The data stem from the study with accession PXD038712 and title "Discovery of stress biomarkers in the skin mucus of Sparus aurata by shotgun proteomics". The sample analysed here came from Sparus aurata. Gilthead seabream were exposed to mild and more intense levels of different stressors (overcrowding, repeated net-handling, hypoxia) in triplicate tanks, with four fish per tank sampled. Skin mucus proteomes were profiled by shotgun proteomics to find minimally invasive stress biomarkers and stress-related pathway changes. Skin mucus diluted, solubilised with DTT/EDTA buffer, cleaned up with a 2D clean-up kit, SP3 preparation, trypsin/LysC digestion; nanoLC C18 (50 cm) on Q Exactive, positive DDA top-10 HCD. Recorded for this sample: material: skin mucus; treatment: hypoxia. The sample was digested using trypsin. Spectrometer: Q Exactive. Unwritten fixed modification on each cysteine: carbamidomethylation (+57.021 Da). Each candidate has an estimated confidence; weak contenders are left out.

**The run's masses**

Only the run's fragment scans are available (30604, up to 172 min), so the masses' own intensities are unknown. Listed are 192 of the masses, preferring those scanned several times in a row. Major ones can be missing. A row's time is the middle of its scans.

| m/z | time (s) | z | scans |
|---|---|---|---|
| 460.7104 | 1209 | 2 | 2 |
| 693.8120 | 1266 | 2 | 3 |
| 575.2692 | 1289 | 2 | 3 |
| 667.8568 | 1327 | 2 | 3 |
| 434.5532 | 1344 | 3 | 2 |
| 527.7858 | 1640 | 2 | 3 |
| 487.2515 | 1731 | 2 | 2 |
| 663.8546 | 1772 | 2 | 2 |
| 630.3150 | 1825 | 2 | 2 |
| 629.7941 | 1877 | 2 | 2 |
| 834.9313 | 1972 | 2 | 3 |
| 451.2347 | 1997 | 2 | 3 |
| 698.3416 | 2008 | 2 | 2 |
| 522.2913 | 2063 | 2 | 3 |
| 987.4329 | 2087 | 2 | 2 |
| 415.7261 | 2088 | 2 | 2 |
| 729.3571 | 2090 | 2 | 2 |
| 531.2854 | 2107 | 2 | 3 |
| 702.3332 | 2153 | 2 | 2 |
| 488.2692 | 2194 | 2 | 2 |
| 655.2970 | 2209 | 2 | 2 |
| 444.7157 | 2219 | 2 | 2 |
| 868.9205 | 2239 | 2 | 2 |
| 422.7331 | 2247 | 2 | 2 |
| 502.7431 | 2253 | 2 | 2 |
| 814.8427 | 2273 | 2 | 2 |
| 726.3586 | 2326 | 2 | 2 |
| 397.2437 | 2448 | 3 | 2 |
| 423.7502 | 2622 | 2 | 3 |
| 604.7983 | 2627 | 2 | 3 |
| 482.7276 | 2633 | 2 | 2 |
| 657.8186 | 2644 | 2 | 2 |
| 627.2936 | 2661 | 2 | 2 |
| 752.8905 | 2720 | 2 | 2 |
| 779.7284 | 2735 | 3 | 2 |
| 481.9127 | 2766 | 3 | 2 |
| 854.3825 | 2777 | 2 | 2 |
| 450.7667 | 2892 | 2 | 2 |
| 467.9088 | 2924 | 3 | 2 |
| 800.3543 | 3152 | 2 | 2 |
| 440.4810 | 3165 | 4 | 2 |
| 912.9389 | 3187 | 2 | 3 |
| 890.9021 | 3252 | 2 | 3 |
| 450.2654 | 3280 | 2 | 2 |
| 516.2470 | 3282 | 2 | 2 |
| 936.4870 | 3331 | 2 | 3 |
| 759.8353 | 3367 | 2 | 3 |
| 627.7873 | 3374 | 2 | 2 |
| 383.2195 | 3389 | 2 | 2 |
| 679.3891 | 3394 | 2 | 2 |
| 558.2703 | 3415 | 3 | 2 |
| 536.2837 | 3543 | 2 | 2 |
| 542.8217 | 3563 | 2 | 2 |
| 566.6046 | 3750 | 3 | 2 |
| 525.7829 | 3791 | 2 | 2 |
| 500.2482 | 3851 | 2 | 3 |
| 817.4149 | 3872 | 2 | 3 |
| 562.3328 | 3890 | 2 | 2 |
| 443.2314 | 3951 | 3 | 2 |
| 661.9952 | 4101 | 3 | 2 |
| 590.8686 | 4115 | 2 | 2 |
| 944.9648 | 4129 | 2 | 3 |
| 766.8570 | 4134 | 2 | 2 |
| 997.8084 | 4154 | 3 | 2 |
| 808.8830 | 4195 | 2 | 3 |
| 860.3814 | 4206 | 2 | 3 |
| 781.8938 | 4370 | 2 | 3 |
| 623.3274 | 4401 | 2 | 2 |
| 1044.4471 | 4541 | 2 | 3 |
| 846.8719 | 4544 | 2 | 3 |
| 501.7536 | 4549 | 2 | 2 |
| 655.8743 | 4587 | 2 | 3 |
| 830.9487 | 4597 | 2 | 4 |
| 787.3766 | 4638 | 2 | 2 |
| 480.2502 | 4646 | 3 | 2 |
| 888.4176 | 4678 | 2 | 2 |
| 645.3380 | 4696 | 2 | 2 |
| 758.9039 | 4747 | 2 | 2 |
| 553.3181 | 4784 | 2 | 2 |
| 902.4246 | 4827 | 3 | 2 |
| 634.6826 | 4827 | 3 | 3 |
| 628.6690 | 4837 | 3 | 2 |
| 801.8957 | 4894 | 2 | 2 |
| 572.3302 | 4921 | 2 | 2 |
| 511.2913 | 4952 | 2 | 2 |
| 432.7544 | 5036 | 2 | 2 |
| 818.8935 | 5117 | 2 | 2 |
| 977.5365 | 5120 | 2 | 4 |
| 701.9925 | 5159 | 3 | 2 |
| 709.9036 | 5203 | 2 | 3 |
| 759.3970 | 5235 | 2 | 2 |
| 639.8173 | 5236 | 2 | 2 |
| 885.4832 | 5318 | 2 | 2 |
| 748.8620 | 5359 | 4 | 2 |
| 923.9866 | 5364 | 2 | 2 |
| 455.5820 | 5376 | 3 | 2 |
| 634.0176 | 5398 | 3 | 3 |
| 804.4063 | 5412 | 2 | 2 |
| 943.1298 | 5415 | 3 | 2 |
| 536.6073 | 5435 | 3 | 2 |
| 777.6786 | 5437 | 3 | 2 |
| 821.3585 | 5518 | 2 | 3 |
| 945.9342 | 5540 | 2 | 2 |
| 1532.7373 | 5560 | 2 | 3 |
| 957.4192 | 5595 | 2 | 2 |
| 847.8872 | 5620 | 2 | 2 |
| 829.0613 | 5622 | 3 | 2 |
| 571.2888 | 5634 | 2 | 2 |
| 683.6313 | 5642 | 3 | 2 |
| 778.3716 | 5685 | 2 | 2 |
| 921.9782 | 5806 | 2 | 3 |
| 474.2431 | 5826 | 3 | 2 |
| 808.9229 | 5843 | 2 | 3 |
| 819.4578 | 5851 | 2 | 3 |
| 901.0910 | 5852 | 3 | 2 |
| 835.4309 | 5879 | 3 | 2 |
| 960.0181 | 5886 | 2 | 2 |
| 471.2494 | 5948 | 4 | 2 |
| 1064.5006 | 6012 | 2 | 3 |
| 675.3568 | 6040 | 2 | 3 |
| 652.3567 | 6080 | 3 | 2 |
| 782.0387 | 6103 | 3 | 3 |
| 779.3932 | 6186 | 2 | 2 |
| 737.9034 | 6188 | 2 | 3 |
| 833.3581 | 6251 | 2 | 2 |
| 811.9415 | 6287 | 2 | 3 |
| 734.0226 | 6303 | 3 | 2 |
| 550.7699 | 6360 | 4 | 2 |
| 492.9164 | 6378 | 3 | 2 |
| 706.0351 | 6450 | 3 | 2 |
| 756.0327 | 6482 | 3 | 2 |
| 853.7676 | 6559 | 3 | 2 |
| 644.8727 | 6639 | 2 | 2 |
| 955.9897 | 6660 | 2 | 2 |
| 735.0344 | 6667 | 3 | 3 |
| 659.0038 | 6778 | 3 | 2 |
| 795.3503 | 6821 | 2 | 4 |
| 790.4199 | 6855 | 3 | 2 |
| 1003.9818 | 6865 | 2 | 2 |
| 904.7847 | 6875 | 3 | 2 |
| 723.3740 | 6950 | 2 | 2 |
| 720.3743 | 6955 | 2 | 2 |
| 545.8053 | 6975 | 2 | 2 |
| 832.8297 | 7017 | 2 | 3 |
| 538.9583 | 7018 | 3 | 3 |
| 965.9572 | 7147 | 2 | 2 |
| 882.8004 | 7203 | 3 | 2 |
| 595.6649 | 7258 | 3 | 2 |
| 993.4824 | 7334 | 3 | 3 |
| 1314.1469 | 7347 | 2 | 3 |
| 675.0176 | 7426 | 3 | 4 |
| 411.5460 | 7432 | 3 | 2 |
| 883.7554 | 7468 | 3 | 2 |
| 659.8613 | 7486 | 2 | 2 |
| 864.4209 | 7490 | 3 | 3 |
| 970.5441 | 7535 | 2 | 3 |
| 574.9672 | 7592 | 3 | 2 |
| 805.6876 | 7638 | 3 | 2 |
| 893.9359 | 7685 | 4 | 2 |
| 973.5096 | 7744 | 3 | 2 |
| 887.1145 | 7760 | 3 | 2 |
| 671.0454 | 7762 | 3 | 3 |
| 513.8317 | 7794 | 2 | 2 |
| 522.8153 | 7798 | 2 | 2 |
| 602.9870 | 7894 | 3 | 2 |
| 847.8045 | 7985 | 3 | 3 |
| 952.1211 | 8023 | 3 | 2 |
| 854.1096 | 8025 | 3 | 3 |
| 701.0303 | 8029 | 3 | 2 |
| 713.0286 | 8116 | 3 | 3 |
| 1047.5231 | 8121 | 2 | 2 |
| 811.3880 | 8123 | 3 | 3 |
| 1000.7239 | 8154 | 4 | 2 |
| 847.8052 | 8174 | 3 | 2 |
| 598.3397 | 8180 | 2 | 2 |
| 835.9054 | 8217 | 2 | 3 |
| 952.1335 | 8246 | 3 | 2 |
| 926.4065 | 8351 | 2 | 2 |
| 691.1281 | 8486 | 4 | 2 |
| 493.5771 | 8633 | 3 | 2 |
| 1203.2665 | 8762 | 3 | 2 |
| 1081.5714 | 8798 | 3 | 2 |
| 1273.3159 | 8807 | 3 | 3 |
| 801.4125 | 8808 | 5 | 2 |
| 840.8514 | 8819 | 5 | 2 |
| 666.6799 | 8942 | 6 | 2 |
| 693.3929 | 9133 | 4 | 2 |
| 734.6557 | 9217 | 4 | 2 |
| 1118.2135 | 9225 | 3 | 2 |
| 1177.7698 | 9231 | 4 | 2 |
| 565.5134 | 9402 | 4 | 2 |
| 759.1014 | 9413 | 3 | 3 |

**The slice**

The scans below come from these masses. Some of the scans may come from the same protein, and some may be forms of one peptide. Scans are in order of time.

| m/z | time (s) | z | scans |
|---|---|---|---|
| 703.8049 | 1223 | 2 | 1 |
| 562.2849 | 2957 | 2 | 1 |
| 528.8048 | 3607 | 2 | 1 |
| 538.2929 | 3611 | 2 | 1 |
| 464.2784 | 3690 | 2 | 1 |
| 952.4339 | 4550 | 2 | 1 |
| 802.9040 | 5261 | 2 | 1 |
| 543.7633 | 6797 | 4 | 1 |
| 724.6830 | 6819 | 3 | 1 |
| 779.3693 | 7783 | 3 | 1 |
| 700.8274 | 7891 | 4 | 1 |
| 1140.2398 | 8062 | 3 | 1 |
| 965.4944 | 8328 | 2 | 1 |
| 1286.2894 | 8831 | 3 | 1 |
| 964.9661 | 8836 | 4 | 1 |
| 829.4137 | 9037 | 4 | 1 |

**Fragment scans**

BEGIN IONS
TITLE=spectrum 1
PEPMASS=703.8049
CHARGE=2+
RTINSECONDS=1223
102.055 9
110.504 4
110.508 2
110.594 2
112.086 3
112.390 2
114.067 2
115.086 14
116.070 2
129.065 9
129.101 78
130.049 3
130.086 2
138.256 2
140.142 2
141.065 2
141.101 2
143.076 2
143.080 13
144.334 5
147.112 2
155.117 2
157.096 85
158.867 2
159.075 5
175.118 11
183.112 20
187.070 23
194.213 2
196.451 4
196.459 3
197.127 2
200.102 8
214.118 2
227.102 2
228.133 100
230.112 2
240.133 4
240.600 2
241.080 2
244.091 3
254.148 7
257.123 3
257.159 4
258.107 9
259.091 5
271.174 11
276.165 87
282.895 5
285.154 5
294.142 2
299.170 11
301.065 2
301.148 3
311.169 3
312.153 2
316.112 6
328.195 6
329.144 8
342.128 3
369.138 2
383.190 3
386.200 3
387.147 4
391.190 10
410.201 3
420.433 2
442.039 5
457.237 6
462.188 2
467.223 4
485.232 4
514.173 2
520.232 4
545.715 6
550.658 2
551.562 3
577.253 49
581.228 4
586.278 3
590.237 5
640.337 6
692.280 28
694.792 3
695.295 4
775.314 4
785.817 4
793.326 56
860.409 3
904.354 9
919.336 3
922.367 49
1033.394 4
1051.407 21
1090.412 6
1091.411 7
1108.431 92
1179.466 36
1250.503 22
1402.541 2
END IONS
Ion assignments: no ion series assigned
Rank 1: unidentified

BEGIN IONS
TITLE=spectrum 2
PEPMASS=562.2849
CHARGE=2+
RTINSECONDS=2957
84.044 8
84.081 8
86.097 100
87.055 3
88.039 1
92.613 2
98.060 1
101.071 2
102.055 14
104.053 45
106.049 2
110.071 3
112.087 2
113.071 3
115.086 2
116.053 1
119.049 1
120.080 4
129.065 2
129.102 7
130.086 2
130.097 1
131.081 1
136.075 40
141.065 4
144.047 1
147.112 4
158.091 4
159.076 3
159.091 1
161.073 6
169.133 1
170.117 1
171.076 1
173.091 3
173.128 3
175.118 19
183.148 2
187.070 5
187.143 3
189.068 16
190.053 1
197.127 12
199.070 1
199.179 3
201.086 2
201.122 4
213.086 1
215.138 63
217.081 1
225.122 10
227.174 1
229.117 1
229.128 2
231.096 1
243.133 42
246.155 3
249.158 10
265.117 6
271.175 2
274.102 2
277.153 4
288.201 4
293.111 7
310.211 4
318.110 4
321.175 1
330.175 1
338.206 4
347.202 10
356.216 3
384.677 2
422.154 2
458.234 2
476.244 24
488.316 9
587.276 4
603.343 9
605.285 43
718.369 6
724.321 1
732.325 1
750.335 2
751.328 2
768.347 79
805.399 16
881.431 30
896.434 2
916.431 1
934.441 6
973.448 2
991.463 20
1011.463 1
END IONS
Ion assignments: y1 +R (175.118), y2 +A (246.155), y3 +T (347.202), y4 +E (476.244), y5 +E (605.285), y6 +Y (768.347), y6++ (384.677), y7 +I (881.431), b2 +EL (243.133), b3 +I (356.216), y1-NH3 (158.091), y2-NH3 (229.128), y3-NH3 (330.175), y4-H2O (458.234), y5-H2O (587.276), y6-H2O (750.335), y6-NH3 (751.328), b2-H2O (225.122), b3-H2O (338.206), a1 (102.055), a2 (215.138), internal TA (173.091), internal LI-CO (199.179), internal ET-H2O (213.086), internal LI (227.174), internal ET (231.096), internal IY-CO (249.158), internal YE-CO (265.117), internal IY (277.153), internal YE (293.111), internal YEE (422.154), imm E-H2O (84.044), imm L/I (86.097), imm R-NH3 (112.087), imm Y (136.075)
Rank 1: ELIYEETAR
Confidence: confident, 99%
Alternative assignments: nothing close
From: Mitogen-activated protein kinase (MAPK3, A0A671UCI2)

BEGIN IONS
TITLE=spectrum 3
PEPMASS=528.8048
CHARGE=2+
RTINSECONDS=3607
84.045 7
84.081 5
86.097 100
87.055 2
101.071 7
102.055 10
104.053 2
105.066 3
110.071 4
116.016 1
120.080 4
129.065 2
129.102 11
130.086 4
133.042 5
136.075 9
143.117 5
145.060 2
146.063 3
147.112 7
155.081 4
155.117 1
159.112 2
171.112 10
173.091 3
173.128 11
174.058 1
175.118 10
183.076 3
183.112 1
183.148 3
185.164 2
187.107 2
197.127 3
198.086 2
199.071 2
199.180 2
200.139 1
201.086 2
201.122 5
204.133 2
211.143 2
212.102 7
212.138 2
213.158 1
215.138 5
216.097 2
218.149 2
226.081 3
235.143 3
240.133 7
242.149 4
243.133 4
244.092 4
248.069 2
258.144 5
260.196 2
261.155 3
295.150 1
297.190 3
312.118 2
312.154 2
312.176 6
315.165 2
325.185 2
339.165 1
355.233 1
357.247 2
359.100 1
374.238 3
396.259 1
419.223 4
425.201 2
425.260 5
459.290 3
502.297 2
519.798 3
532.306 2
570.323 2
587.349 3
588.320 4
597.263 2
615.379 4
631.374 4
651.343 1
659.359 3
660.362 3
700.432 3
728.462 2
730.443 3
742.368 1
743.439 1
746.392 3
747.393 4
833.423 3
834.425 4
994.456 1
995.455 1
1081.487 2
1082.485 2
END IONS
Ion assignments: y1 +K (147.112), y2 +L (260.196), y4 +AQ (459.290), y5 +Q (587.349), y6 +L (700.432), b2 +QD (244.092), y1-H2O (129.102), y1-NH3 (130.086), y5-NH3 (570.323), b2-H2O (226.081), b3-H2O (339.165), b6-H2O (651.343), a1 (101.071), a2 (216.097), parent-H2O++ (519.798), internal ILQ (355.233), imm Q-NH3 (84.045), imm K-NH3 (84.081), imm L/I (86.097)
Rank 1: QDILQAQLK
Confidence: confident, 99%
Alternative assignments: nothing close
From: RILP-like protein 2 (rilp, A0A671XL02)
Probably co-isolated: LGSLESCSSAYLHR, charge 3, m/z 527.26; its peaks: b2 (171.112), y1 (175.118), b3 (258.144), y2 (312.176), y3 (425.260), y4 (588.320), y5 (659.359), y6 (746.392), y7 (833.423)

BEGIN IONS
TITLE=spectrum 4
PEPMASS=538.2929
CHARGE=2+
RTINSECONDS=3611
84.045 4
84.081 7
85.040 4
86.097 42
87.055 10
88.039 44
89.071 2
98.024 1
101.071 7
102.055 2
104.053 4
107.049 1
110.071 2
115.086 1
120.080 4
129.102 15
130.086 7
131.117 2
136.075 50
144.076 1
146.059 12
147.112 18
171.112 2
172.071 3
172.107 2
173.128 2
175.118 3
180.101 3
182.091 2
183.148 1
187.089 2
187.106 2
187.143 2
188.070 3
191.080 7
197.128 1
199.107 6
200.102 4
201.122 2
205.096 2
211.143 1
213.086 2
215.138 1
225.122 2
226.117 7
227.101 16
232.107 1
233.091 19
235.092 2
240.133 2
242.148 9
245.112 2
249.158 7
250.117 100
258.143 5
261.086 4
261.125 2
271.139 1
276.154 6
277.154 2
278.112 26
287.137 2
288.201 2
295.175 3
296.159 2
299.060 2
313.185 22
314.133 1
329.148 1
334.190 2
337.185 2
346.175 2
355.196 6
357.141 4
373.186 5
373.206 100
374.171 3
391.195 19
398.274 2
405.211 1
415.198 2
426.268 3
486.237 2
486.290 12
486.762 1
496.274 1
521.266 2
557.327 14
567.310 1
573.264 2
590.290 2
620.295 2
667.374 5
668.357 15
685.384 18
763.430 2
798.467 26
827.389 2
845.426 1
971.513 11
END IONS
Ion assignments: y1 +K (147.112), y2 +E (276.154), y3 +P (373.206), y4 +L (486.290), y5 +A (557.327), y6 +Q (685.384), y7 +L (798.467), b2 +NY (278.112), b3 +L (391.195), b5 +QA (590.290), y1-H2O (129.102), y1-NH3 (130.086), y2-H2O (258.143), y3-H2O (355.196), y6-H2O (667.374), y6-NH3 (668.357), y6-H2O++ (334.190), b2-NH3 (261.086), b3-H2O (373.186), b3-NH3 (374.171), b5-NH3 (573.264), a1 (87.055), a2 (250.117), internal QA-CO (172.107), internal LP-CO (183.148), internal PE-CO (199.107), internal QA (200.102), internal LP (211.143), internal PE (227.101), internal LQ (242.148), internal YL-CO (249.158), internal YL (277.154), internal LQA (313.185), internal YLQ (405.211), internal LQAL (426.268), imm E-H2O (84.045), imm K-NH3 (84.081), imm L/I (86.097), imm Q (101.071), imm E (102.055), imm Y (136.075)
Rank 1: NYLQALPEK
Confidence: confident, 99%
Alternative assignments: nothing close
From: Mitogen-activated protein kinase (MAPK3, A0A671UCI2)

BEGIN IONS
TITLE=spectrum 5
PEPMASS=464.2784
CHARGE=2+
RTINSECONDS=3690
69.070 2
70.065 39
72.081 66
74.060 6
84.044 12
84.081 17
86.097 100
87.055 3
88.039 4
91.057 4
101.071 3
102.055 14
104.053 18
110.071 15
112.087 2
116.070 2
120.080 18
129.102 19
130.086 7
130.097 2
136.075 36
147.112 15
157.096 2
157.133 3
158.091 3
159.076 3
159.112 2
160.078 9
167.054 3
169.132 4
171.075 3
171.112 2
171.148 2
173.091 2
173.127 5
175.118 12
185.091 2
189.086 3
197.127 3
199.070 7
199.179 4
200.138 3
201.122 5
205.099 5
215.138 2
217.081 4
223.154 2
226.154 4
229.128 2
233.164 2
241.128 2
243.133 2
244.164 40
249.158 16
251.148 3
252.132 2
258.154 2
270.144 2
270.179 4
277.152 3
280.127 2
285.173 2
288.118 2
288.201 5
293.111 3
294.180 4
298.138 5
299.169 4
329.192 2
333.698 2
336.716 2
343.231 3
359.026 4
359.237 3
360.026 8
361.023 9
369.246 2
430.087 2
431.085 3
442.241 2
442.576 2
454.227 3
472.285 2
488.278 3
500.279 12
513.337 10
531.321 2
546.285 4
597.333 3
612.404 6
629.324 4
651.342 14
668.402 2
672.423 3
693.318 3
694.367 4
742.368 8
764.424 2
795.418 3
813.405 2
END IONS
Ion assignments: y1 +K (147.112), y2 +P (244.164), y3 +V (343.231), y5 +GL (513.337), y6 +V (612.404), b2 +ES (217.081), y1-H2O (129.102), y1-NH3 (130.086), y2-H2O (226.154), b2-H2O (199.070), b3-H2O (298.138), b5-H2O (454.227), a1 (102.055), a2 (189.086), internal VG (157.096), internal VP-CO (169.132), internal GL (171.112), internal VP (197.127), internal VGL (270.179), internal VVGL (369.246), imm P (70.065), imm V (72.081), imm E-H2O (84.044), imm K-NH3 (84.081), imm L/I (86.097)
Rank 1: ESVVGLVPK
Confidence: confident, 99%
Alternative assignments: nothing close
From: RILP-like protein 2 (rilp, A0A671XL02)

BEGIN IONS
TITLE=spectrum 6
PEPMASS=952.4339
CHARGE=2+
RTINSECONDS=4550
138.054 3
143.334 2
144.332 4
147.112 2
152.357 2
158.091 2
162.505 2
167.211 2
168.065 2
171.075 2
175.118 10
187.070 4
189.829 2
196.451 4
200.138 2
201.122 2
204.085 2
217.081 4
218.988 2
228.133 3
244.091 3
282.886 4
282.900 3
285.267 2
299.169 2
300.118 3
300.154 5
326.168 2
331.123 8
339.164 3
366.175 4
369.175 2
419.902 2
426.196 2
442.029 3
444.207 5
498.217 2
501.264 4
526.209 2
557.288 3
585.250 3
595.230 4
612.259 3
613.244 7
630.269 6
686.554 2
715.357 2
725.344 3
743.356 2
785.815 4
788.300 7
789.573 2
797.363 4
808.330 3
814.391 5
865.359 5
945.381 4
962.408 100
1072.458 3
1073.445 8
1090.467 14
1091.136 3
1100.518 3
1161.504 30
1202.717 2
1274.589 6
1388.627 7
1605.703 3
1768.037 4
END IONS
Ion assignments: y1 +R (175.118), y6 (808.330), y7 +G (865.359), y8 +P (962.408), y9 +Q (1090.467), y10 +A (1161.504), y11 +I (1274.589), y12 +N (1388.627), b2 +GE (187.070), b3 +I (300.154), b6 +SEN (630.269), b7 +I (743.356), b8 +A (814.391), y1-NH3 (158.091), y8-NH3 (945.381), y9-H2O (1072.458), y9-NH3 (1073.445), b4-H2O (369.175), b5-H2O (498.217), b6-H2O (612.259), b6-NH3 (613.244), b7-H2O (725.344), b8-NH3 (797.363), a7 (715.357), internal NI-CO (200.138), internal IS (201.122), internal SE (217.081), internal NI (228.133), internal EN (244.091), internal NIA (299.169), internal SEN (331.123), internal PGPN (366.175), internal ISEN (444.207), internal PGPNC (526.209)
Rank 1: GEISENIAQPGPNCFDR
Confidence: confident, 99%
Alternative assignments: nothing close
From: Regulator of G-protein signaling 1 (RGS13, A0A671VPF3)

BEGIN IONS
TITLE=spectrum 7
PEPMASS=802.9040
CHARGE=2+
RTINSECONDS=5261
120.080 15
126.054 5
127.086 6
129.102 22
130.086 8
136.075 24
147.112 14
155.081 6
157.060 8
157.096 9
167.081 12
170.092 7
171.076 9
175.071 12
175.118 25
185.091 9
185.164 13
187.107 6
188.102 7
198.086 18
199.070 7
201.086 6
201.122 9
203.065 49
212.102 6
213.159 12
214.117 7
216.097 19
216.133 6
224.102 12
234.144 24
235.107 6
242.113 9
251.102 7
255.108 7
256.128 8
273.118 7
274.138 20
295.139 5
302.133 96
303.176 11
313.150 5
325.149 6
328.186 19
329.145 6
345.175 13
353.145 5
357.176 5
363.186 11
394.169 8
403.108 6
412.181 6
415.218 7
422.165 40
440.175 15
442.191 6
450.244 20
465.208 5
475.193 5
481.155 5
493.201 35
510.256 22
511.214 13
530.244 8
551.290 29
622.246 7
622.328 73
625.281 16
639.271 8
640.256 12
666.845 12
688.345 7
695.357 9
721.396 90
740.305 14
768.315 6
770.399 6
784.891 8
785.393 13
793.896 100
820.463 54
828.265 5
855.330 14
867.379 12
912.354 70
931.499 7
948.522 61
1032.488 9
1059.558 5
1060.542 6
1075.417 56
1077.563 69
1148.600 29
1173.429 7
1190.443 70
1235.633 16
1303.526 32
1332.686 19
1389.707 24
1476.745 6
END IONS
Ion assignments: y1 +R (175.118), y2 +Q (303.176), y3 +F (450.244), y4 +T (551.290), y5 +A (622.328), y6 +V (721.396), y7 +V (820.463), y8 +Q (948.522), y9 +E (1077.563), y10 +A (1148.600), y11 +S (1235.633), y12 +P (1332.686), y12++ (666.845), y13 +G (1389.707), y13++ (695.357), y14 +S (1476.745), b2 +QS (216.097), b3 +G (273.118), y8-NH3 (931.499), y9-H2O (1059.558), y9-NH3 (1060.542), b2-H2O (198.086), b2-NH3 (199.070), b3-H2O (255.108), b4-NH3 (353.145), b5-NH3 (440.175), b6-NH3 (511.214), b7-H2O (639.271), b7-NH3 (640.256), b8-NH3 (768.315), b9-NH3 (867.379), a2 (188.102), parent-H2O++ (793.896), internal GP-CO (127.086), internal GP (155.081), internal PS-CO (157.096), internal PS-H2O (167.081), internal PS (185.091), internal AE (201.086), internal SGP-H2O (224.102), internal SGP (242.113), internal PSA (256.128), internal GPSA (313.150), internal AEQ (329.145), internal EQV (357.176), imm F (120.080)
Rank 1: QSGPSAEQVVATFQR
Confidence: confident, 99%
Alternative assignments: nothing close
From: Prefoldin subunit 2 (PFDN2, A0A671VI89)

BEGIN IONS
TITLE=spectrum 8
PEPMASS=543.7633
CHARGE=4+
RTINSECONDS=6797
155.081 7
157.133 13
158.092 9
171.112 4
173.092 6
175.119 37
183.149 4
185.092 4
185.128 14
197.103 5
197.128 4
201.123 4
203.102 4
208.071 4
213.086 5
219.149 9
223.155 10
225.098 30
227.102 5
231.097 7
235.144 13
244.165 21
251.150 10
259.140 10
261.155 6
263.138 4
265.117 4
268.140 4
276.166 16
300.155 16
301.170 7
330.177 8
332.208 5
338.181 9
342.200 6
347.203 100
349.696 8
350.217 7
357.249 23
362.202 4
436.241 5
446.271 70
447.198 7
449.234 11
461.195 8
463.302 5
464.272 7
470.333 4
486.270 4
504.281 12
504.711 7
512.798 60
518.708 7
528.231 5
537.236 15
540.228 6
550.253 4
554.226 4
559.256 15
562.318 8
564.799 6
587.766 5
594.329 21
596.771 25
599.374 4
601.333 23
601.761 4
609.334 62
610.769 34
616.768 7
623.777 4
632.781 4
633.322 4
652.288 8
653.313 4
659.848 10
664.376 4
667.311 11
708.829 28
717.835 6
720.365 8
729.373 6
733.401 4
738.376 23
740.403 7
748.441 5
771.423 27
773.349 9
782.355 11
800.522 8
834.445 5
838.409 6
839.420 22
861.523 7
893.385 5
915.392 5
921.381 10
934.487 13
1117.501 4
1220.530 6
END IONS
Ion assignments: y1 +R (175.119), y2 +T (276.166), y3 +A (347.203), y4 +V (446.271), y5 +Y (609.334), y6 +E (738.376), y7 +T (839.420), b2 +IA (185.128), b3 +D (300.155), b8 (915.392), b10++ +TG (537.236), b11 +F (1220.530), b11++ (610.769), b12++ +L (667.311), b13++ +T (717.835), b14++ +E (782.355), y1-NH3 (158.092), y2-NH3 (259.140), y3-NH3 (330.177), y6-H2O (720.365), b10-H2O++ (528.231), b11-H2O++ (601.761), b13-H2O++ (708.829), b14-H2O++ (773.349), a2 (157.133), internal AT-H2O (155.081), internal VA (171.112), internal AT (173.092), internal DP-CO (185.092), internal TE-CO (203.102), internal DP (213.086), internal PE (227.102), internal TE (231.097), internal YV-CO (235.144), internal YV (263.138)
Rank 1: IADPEHDHTGFLTEYVATR
Confidence: confident, 99%
Alternative assignments: nothing close
From: Mitogen-activated protein kinase (MAPK3, A0A671UCI2)
Probably co-isolated: SHILMFLPK, charge 2, m/z 543.31; its peaks: b2 (225.098), y2 (244.165), b3 (338.181), y3 (357.249), b6 (729.373), y6 (748.441), y7 (861.523)

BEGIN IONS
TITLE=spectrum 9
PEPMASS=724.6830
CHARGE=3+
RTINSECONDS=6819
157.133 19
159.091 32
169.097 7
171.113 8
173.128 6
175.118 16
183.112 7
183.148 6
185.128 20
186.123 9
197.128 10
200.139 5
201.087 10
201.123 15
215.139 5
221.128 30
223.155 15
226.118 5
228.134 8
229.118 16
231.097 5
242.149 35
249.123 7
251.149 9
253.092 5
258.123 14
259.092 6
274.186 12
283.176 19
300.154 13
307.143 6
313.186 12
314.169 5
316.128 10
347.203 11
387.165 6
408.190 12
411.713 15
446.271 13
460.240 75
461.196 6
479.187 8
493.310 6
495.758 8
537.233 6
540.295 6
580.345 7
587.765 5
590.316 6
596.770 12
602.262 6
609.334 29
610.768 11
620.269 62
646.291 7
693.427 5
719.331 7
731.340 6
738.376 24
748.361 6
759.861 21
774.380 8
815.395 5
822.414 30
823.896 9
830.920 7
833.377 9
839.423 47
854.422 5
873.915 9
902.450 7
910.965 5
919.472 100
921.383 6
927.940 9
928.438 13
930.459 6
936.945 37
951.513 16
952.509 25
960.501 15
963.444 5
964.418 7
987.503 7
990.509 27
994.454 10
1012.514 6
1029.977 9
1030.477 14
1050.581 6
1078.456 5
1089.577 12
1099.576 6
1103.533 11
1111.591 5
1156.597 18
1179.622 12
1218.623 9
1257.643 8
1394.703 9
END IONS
Same neutral mass as scan 8, at another charge and at about the same time. Shared peaks include that scan's b10++, b11++, y1, y3, y4, y5, y6 and y7.
Ion assignments: y1 +R (175.118), y3 +AT (347.203), y4 +V (446.271), y5 +Y (609.334), y6 +E (738.376), y7 +T (839.423), y8 +L (952.509), y9 +F (1099.576), y10 +G (1156.597), y11 +T (1257.643), y12 +H (1394.703), y14++ +HD (823.896), y16++ +PE (936.945), y17++ +D (994.454), y18++ +A (1029.977), b2 +IA (185.128), b3 +D (300.154), b10++ (537.233), b11++ +F (610.768), y16-H2O++ (927.940), y16-NH3++ (928.438), a2 (157.133), internal DPEH (479.187), y18++ isotope (1030.477)
Rank 1: IADPEHDHTGFLTEYVATR
Confidence: confident, 99%
Alternative assignments: nothing close
From: Mitogen-activated protein kinase (MAPK3, A0A671UCI2)
Probably co-isolated: AAVAWEPGKPLSIEEVEVAPPNAHEVR, charge 4, m/z 724.63; its peaks: b3 (242.149), y2 (274.186), b4 (313.186), y7 (822.414), y8 (919.472), y9 (990.509), y10 (1089.577), y11 (1218.623)

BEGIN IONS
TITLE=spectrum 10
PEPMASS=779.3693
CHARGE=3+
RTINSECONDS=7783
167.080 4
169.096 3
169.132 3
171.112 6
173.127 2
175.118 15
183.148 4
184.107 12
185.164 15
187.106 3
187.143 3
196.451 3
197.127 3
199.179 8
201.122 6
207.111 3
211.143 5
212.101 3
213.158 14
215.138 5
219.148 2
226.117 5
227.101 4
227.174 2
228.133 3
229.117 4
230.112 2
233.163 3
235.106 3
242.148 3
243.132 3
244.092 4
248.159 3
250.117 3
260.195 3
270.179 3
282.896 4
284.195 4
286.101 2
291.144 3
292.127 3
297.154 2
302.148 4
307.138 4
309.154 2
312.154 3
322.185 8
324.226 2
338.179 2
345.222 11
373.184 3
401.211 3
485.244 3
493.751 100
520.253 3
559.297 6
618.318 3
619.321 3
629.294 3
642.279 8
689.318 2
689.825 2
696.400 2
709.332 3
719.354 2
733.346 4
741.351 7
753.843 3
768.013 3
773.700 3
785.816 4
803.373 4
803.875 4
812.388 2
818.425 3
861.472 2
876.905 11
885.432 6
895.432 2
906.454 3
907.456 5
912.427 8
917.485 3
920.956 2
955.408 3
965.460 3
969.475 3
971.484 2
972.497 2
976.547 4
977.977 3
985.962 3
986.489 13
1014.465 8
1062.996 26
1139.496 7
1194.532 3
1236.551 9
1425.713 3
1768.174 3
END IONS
Ion assignments: y1 +R (175.118), y3 +AV (345.222), y6 +ASD (618.318), y7 +D (733.346), y9 +PR (986.489), y9++ (493.751), y12++ +FED (689.318), y13++ +E (753.843), y14++ +V (803.373), y15++ +F (876.905), y16++ +A (912.427), y17++ +F (985.962), y18++ +G (1014.465), y19++ +P (1062.996), y20+++ +P (741.351), b2 +NP (212.101), b3 +P (309.154), y9-NH3 (969.475), y9-NH3++ (485.244), b3-H2O (291.144), b3-NH3 (292.127), a2 (184.107), internal AV (171.112), internal VE-CO (201.122), internal VE (229.117), internal PGF (302.148), internal PGFA (373.184), internal PGFAF (520.253), internal PGFAFV (619.321), internal PRDASD (642.279), y12++ isotope (689.825), y14++ isotope (803.875)
Rank 1: NPPGFAFVEFEDPRDASDAVR
Confidence: confident, 99%
Alternative assignments: nothing close
From: a variant or close relative of Serine/arginine-rich splicing factor 3 (SRSF3, A0A671TPA4)

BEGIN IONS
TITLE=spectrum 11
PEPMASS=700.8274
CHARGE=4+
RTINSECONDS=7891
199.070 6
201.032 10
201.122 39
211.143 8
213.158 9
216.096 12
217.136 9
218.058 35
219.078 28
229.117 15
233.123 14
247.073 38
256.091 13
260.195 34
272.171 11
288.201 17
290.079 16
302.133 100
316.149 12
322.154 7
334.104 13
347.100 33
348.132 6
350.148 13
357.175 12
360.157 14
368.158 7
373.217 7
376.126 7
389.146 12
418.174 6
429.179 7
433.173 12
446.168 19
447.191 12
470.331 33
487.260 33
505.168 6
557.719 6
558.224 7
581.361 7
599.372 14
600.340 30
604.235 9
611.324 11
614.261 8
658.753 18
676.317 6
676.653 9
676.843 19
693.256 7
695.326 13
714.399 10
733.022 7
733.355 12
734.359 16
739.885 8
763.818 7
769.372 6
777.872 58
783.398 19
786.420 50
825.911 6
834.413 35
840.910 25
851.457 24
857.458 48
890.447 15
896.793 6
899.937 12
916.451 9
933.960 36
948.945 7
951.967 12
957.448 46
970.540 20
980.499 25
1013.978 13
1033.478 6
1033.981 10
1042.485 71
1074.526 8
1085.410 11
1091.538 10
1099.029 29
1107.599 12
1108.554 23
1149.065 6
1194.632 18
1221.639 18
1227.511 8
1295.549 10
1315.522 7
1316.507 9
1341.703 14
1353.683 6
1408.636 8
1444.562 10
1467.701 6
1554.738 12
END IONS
Ion assignments: y2 +PR (272.171), y3 +T (373.217), y4 +N (487.260), y5 +I (600.340), y6 +W (786.420), y7 +A (857.458), y8 +L (970.540), y9 +H (1107.599), y10 +S (1194.632), y11 +F (1341.703), y12++ +H (739.885), y13++ +S (783.398), y14++ +D (840.910), y15++ +V (890.447), y16++ +S (933.960), y17++ +C (1013.978), y17+++ (676.317), y18++ +G (1042.485), y18+++ (695.326), y19++ +I (1099.029), y19+++ (733.022), b3 +SAG (216.096), b4 +C (376.126), b5 +E (505.168), b6 +V (604.235), y18-H2O++ (1033.478), y18-NH3++ (1033.981), a4 (348.132), internal GCE (347.100), internal CEV (389.146), internal IGCS (418.174), internal GCEV (446.168), y17+++ isotope (676.653), y19+++ isotope (733.355)
Rank 1: SAGCEVIGCSVDSHFSHLAWINTPR
Confidence: confident, 99%
Alternative assignments: nothing close
From: Peroxiredoxin-1 (prdx2, A0A671XQC7)
Probably co-isolated: SVDMLSDMLQEHDEPILK, charge 3, m/z 700.67; its peaks: y2 (260.195), b3 (302.133), b4 (433.173), y4 (470.331), y5 (599.372), y6 (714.399), y7 (851.457), y8 (980.499), y9 (1108.554), y10 (1221.639), y12 (1467.701), y13 (1554.738)

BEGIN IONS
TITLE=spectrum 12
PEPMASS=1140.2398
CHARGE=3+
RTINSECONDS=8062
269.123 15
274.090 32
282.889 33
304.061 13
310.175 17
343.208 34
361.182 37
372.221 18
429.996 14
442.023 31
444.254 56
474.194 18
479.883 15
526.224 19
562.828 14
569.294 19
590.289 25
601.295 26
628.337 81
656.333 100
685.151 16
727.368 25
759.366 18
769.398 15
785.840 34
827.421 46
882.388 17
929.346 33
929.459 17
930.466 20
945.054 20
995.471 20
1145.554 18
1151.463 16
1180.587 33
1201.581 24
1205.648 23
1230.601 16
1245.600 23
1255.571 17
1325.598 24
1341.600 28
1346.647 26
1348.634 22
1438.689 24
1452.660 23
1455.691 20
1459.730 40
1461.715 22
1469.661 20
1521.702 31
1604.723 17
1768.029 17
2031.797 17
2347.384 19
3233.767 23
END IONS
Ion assignments: no ion series assigned
Rank 1: no peptide assigned

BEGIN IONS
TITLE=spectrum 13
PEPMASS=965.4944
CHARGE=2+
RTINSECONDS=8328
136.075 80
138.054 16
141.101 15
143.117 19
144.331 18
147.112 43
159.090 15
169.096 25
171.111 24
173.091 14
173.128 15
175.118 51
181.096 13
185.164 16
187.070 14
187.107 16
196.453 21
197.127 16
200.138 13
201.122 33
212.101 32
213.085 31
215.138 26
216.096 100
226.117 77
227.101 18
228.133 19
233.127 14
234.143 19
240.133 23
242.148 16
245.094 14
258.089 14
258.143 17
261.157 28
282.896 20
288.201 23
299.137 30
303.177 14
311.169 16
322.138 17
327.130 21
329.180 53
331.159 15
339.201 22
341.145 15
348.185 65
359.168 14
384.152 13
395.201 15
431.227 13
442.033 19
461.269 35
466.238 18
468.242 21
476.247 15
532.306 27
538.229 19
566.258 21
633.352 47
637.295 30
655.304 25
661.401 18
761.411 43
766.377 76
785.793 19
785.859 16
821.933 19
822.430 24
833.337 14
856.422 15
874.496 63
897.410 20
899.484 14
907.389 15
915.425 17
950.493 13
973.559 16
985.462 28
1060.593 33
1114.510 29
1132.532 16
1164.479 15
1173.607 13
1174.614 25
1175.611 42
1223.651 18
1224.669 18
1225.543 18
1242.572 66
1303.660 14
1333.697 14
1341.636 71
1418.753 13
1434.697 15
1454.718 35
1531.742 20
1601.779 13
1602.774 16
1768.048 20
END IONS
Ion assignments: y1 +R (175.118), y2 +Q (303.177), y3 +Y (466.238), y6 +LNY (856.422), y7 +E (985.462), y8 +E (1114.510), y9 +Q (1242.572), y10 +V (1341.636), y11 +L (1454.718), y12 +F (1601.779), b2 +TN (216.096), b3 +L (329.180), b4 +F (476.247), y9-NH3 (1225.543), b3-H2O (311.169), imm Y (136.075), y12 isotope (1602.774)
Rank 1: TNLFLVQEELNYYQR
Confidence: fairly confident, 90%
Alternative assignments: nothing close
From: RILP-like protein 2 (rilp, A0A671XL02)

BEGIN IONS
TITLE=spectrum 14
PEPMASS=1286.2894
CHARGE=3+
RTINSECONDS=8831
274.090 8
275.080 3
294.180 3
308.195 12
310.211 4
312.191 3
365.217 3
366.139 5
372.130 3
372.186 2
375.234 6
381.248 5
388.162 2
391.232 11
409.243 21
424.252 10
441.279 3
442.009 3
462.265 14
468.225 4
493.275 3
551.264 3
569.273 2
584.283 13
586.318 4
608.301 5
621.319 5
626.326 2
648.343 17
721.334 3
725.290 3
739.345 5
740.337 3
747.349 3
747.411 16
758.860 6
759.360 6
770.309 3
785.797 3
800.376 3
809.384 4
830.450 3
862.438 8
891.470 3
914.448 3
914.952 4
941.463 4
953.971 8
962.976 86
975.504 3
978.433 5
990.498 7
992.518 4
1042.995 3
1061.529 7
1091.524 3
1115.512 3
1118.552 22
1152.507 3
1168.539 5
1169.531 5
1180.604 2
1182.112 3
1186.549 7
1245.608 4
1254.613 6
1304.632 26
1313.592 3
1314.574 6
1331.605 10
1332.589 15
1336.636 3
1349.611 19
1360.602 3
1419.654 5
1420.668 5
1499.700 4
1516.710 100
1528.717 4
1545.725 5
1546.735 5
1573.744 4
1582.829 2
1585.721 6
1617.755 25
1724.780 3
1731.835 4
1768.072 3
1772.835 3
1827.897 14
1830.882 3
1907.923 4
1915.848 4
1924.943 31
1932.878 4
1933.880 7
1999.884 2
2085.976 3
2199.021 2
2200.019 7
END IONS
Ion assignments: y3 +SLR (375.234), y4 +S (462.265), y5 +W (648.343), y6 +V (747.411), y7 +D (862.438), y8 +Q (990.498), y9 +A (1061.529), y10 +G (1118.552), y11 +W (1304.632), y12 +D (1419.654), y13 +P (1516.710), y13++ (758.860), y14 +T (1617.755), y14++ (809.384), y16 +PL (1827.897), y16++ (914.448), y17 +P (1924.943), y17++ (962.976), y18++ +C (1042.995), y19 +N (2199.021), y22++ +PVI (1254.613), b4 (372.186), b12 (1115.512), b13 +A (1186.549), b14 +Y (1349.611), b16 +PV (1545.725), b18 +IN (1772.835), b19 +C (1932.878), y10-NH3++ (551.264), y13-NH3 (1499.700), y14-H2O++ (800.376), y17-NH3 (1907.923), y17-H2O++ (953.971), y22-H2O++ (1245.608), b7-NH3 (608.301), b8-NH3 (739.345), b13-H2O (1168.539), b13-NH3 (1169.531), b14-H2O (1331.605), b14-NH3 (1332.589), b16-NH3 (1528.717), b19-NH3 (1915.848), internal NC (275.080), internal PLT-H2O (294.180), internal PPL (308.195), internal PVI (310.211), internal PLT (312.191), internal NCP (372.130), internal INC (388.162), internal PPLT (409.243), internal PVIN (424.252), internal CPPL (468.225), internal PVINC (584.283), internal PPLTPD (621.319), y13++ isotope (759.360), y16++ isotope (914.952), y12 isotope (1420.668), b16 isotope (1546.735), b19 isotope (1933.880)
Rank 1: SNGLGPVMSGNTAYPVINCPPLTPDWGAQDVWSSLR
Confidence: confident, 99%
Alternative assignments: nothing close
From: PurE domain-containing protein (PAICS, A0A671TYT7)

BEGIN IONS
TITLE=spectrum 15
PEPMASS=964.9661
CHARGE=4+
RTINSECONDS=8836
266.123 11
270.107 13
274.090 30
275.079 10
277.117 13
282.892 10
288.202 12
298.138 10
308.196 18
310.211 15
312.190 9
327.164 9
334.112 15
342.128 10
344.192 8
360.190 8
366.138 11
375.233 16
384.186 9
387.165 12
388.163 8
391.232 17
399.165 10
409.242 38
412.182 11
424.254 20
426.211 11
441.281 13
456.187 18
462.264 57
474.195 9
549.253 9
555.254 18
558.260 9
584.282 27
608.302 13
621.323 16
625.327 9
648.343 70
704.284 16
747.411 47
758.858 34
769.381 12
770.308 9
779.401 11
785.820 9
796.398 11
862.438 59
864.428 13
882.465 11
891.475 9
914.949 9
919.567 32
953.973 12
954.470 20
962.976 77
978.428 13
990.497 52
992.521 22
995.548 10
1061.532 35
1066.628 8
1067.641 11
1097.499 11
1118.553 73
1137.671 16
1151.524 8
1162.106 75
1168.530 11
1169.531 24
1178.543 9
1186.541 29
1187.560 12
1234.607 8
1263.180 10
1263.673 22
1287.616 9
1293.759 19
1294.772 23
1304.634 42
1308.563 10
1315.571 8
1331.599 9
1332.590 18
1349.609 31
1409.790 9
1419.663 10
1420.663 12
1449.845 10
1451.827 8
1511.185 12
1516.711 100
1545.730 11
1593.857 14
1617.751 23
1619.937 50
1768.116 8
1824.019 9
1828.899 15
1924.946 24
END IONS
Same neutral mass as scan 14, at another charge and at about the same time. Recurring here: that scan's y10, y11, y12, y13, y13++, y14, y17 and y17++.
Ion assignments: y2 +LR (288.202), y3 +S (375.233), y4 +S (462.264), y5 +W (648.343), y6 +V (747.411), y7 +D (862.438), y8 +Q (990.497), y9 +A (1061.532), y10 +G (1118.553), y11 +W (1304.634), y12 +D (1419.663), y13 +P (1516.711), y13++ (758.858), y14 +T (1617.751), y17 +PPL (1924.946), y17++ (962.976), b7 (625.327), b13 (1186.541), b14 +Y (1349.609), b16 +PV (1545.730), y11-NH3 (1287.616), y17-H2O++ (953.973), y17-NH3++ (954.470), b5-NH3 (412.182), b7-NH3 (608.302), b12-H2O (1097.499), b13-H2O (1168.530), b14-H2O (1331.599), b14-NH3 (1332.590), internal NC (275.079), internal PPL (308.196), internal PVI (310.211), internal PLT (312.190), internal YPV (360.190), internal INC (388.163), internal PDW (399.165), internal PPLT (409.242), internal PVIN (424.254), internal PDWG (456.187), internal PVINC (584.282), internal PPLTPD (621.323), y12 isotope (1420.663)
Rank 1: SNGLGPVMSGNTAYPVINCPPLTPDWGAQDVWSSLR
Confidence: confident, 99%
Alternative assignments: nothing close
From: PurE domain-containing protein (PAICS, A0A671TYT7)

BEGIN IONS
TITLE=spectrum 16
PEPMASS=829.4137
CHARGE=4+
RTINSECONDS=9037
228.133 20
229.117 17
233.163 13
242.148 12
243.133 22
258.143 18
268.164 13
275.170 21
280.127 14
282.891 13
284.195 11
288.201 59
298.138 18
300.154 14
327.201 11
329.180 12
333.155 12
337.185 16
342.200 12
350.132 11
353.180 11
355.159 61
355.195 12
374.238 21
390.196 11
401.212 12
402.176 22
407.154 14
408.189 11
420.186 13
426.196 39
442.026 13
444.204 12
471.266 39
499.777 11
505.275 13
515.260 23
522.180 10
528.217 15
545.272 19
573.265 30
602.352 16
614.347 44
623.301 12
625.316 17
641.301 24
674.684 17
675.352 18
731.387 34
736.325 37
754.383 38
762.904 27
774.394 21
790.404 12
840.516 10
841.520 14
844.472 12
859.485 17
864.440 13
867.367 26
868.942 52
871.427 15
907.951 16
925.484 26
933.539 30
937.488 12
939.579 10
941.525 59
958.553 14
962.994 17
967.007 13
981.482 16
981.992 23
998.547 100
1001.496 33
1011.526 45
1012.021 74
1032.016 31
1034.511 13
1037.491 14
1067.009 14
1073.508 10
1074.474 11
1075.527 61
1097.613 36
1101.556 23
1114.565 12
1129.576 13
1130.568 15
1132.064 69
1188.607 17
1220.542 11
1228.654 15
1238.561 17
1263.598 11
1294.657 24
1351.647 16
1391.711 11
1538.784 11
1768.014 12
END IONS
Ion assignments: y2 +QK (275.170), y3 +V (374.238), y5 +EV (602.352), y6 +E (731.387), y7 +I (844.472), y8 +P (941.525), y8++ (471.266), y9 +G (998.547), y9++ (499.777), y10 +V (1097.613), y11 +M (1228.654), y12 +Y (1391.711), y13 +F (1538.784), y20++ (1132.064), b3 +GFQ (333.155), b4 +S (420.186), b12 (1238.561), b13 +L (1351.647), y2-NH3 (258.143), b4-H2O (402.176), b5-H2O (515.260), b9-H2O (871.427), b12-H2O (1220.542), internal LGG (228.133), internal GPI (268.164), internal ILG (284.195), internal DAL (300.154), internal VVQ (327.201), internal QSI (329.180), internal GEY (350.132), internal PEQ (355.159), internal GGEY (407.154), internal PEQA (426.196), internal PEQAF (573.265), internal PEQAFY (736.325)
Rank 1: GFQSILGGEYDALPEQAFYMVGPIEEVVQK
Confidence: confident, 99%
Alternative assignments: nothing close
From: ATP synthase subunit beta (ATP5F1B, A0A671YXY2)

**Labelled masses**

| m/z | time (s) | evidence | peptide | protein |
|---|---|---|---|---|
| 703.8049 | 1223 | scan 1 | unknown | - |
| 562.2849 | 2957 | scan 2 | ELIYEETAR | MAPK3 |
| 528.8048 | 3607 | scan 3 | QDILQAQLK | rilp |
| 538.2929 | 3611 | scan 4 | NYLQALPEK | MAPK3 |
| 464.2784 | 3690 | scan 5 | ESVVGLVPK | rilp |
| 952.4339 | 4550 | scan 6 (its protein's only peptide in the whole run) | GEISENIAQPGPNCFDR | RGS13 (rests on one peptide) |
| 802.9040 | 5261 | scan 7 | QSGPSAEQVVATFQR | PFDN2 |
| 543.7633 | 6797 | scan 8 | IADPEHDHTGFLTEYVATR | MAPK3 |
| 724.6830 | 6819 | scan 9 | IADPEHDHTGFLTEYVATR | MAPK3 |
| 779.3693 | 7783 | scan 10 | NPPGFAFVEFEDPRDASDAVR | a variant or close relative of SRSF3 |
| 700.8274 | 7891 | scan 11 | SAGCEVIGCSVDSHFSHLAWINTPR | prdx2 |
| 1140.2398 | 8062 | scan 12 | unknown | - |
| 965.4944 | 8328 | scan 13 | TNLFLVQEELNYYQR | rilp |
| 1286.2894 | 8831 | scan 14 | SNGLGPVMSGNTAYPVINCPPLTPDWGAQDVWSSLR | PAICS |
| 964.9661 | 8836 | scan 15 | SNGLGPVMSGNTAYPVINCPPLTPDWGAQDVWSSLR | PAICS |
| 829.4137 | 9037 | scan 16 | GFQSILGGEYDALPEQAFYMVGPIEEVVQK | ATP5F1B |

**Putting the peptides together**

- Scans 2, 4, 8 and 9: 3 peptides of Mitogen-activated protein kinase (MAPK3, A0A671UCI2). These scans cover residues 203-221, 292-300 and 375-383 of its 394 residues.
- Scans 3, 5 and 13: 3 peptides of RILP-like protein 2 (rilp, A0A671XL02). These scans cover residues 50-58, 214-222 and 300-314 of its 430 residues.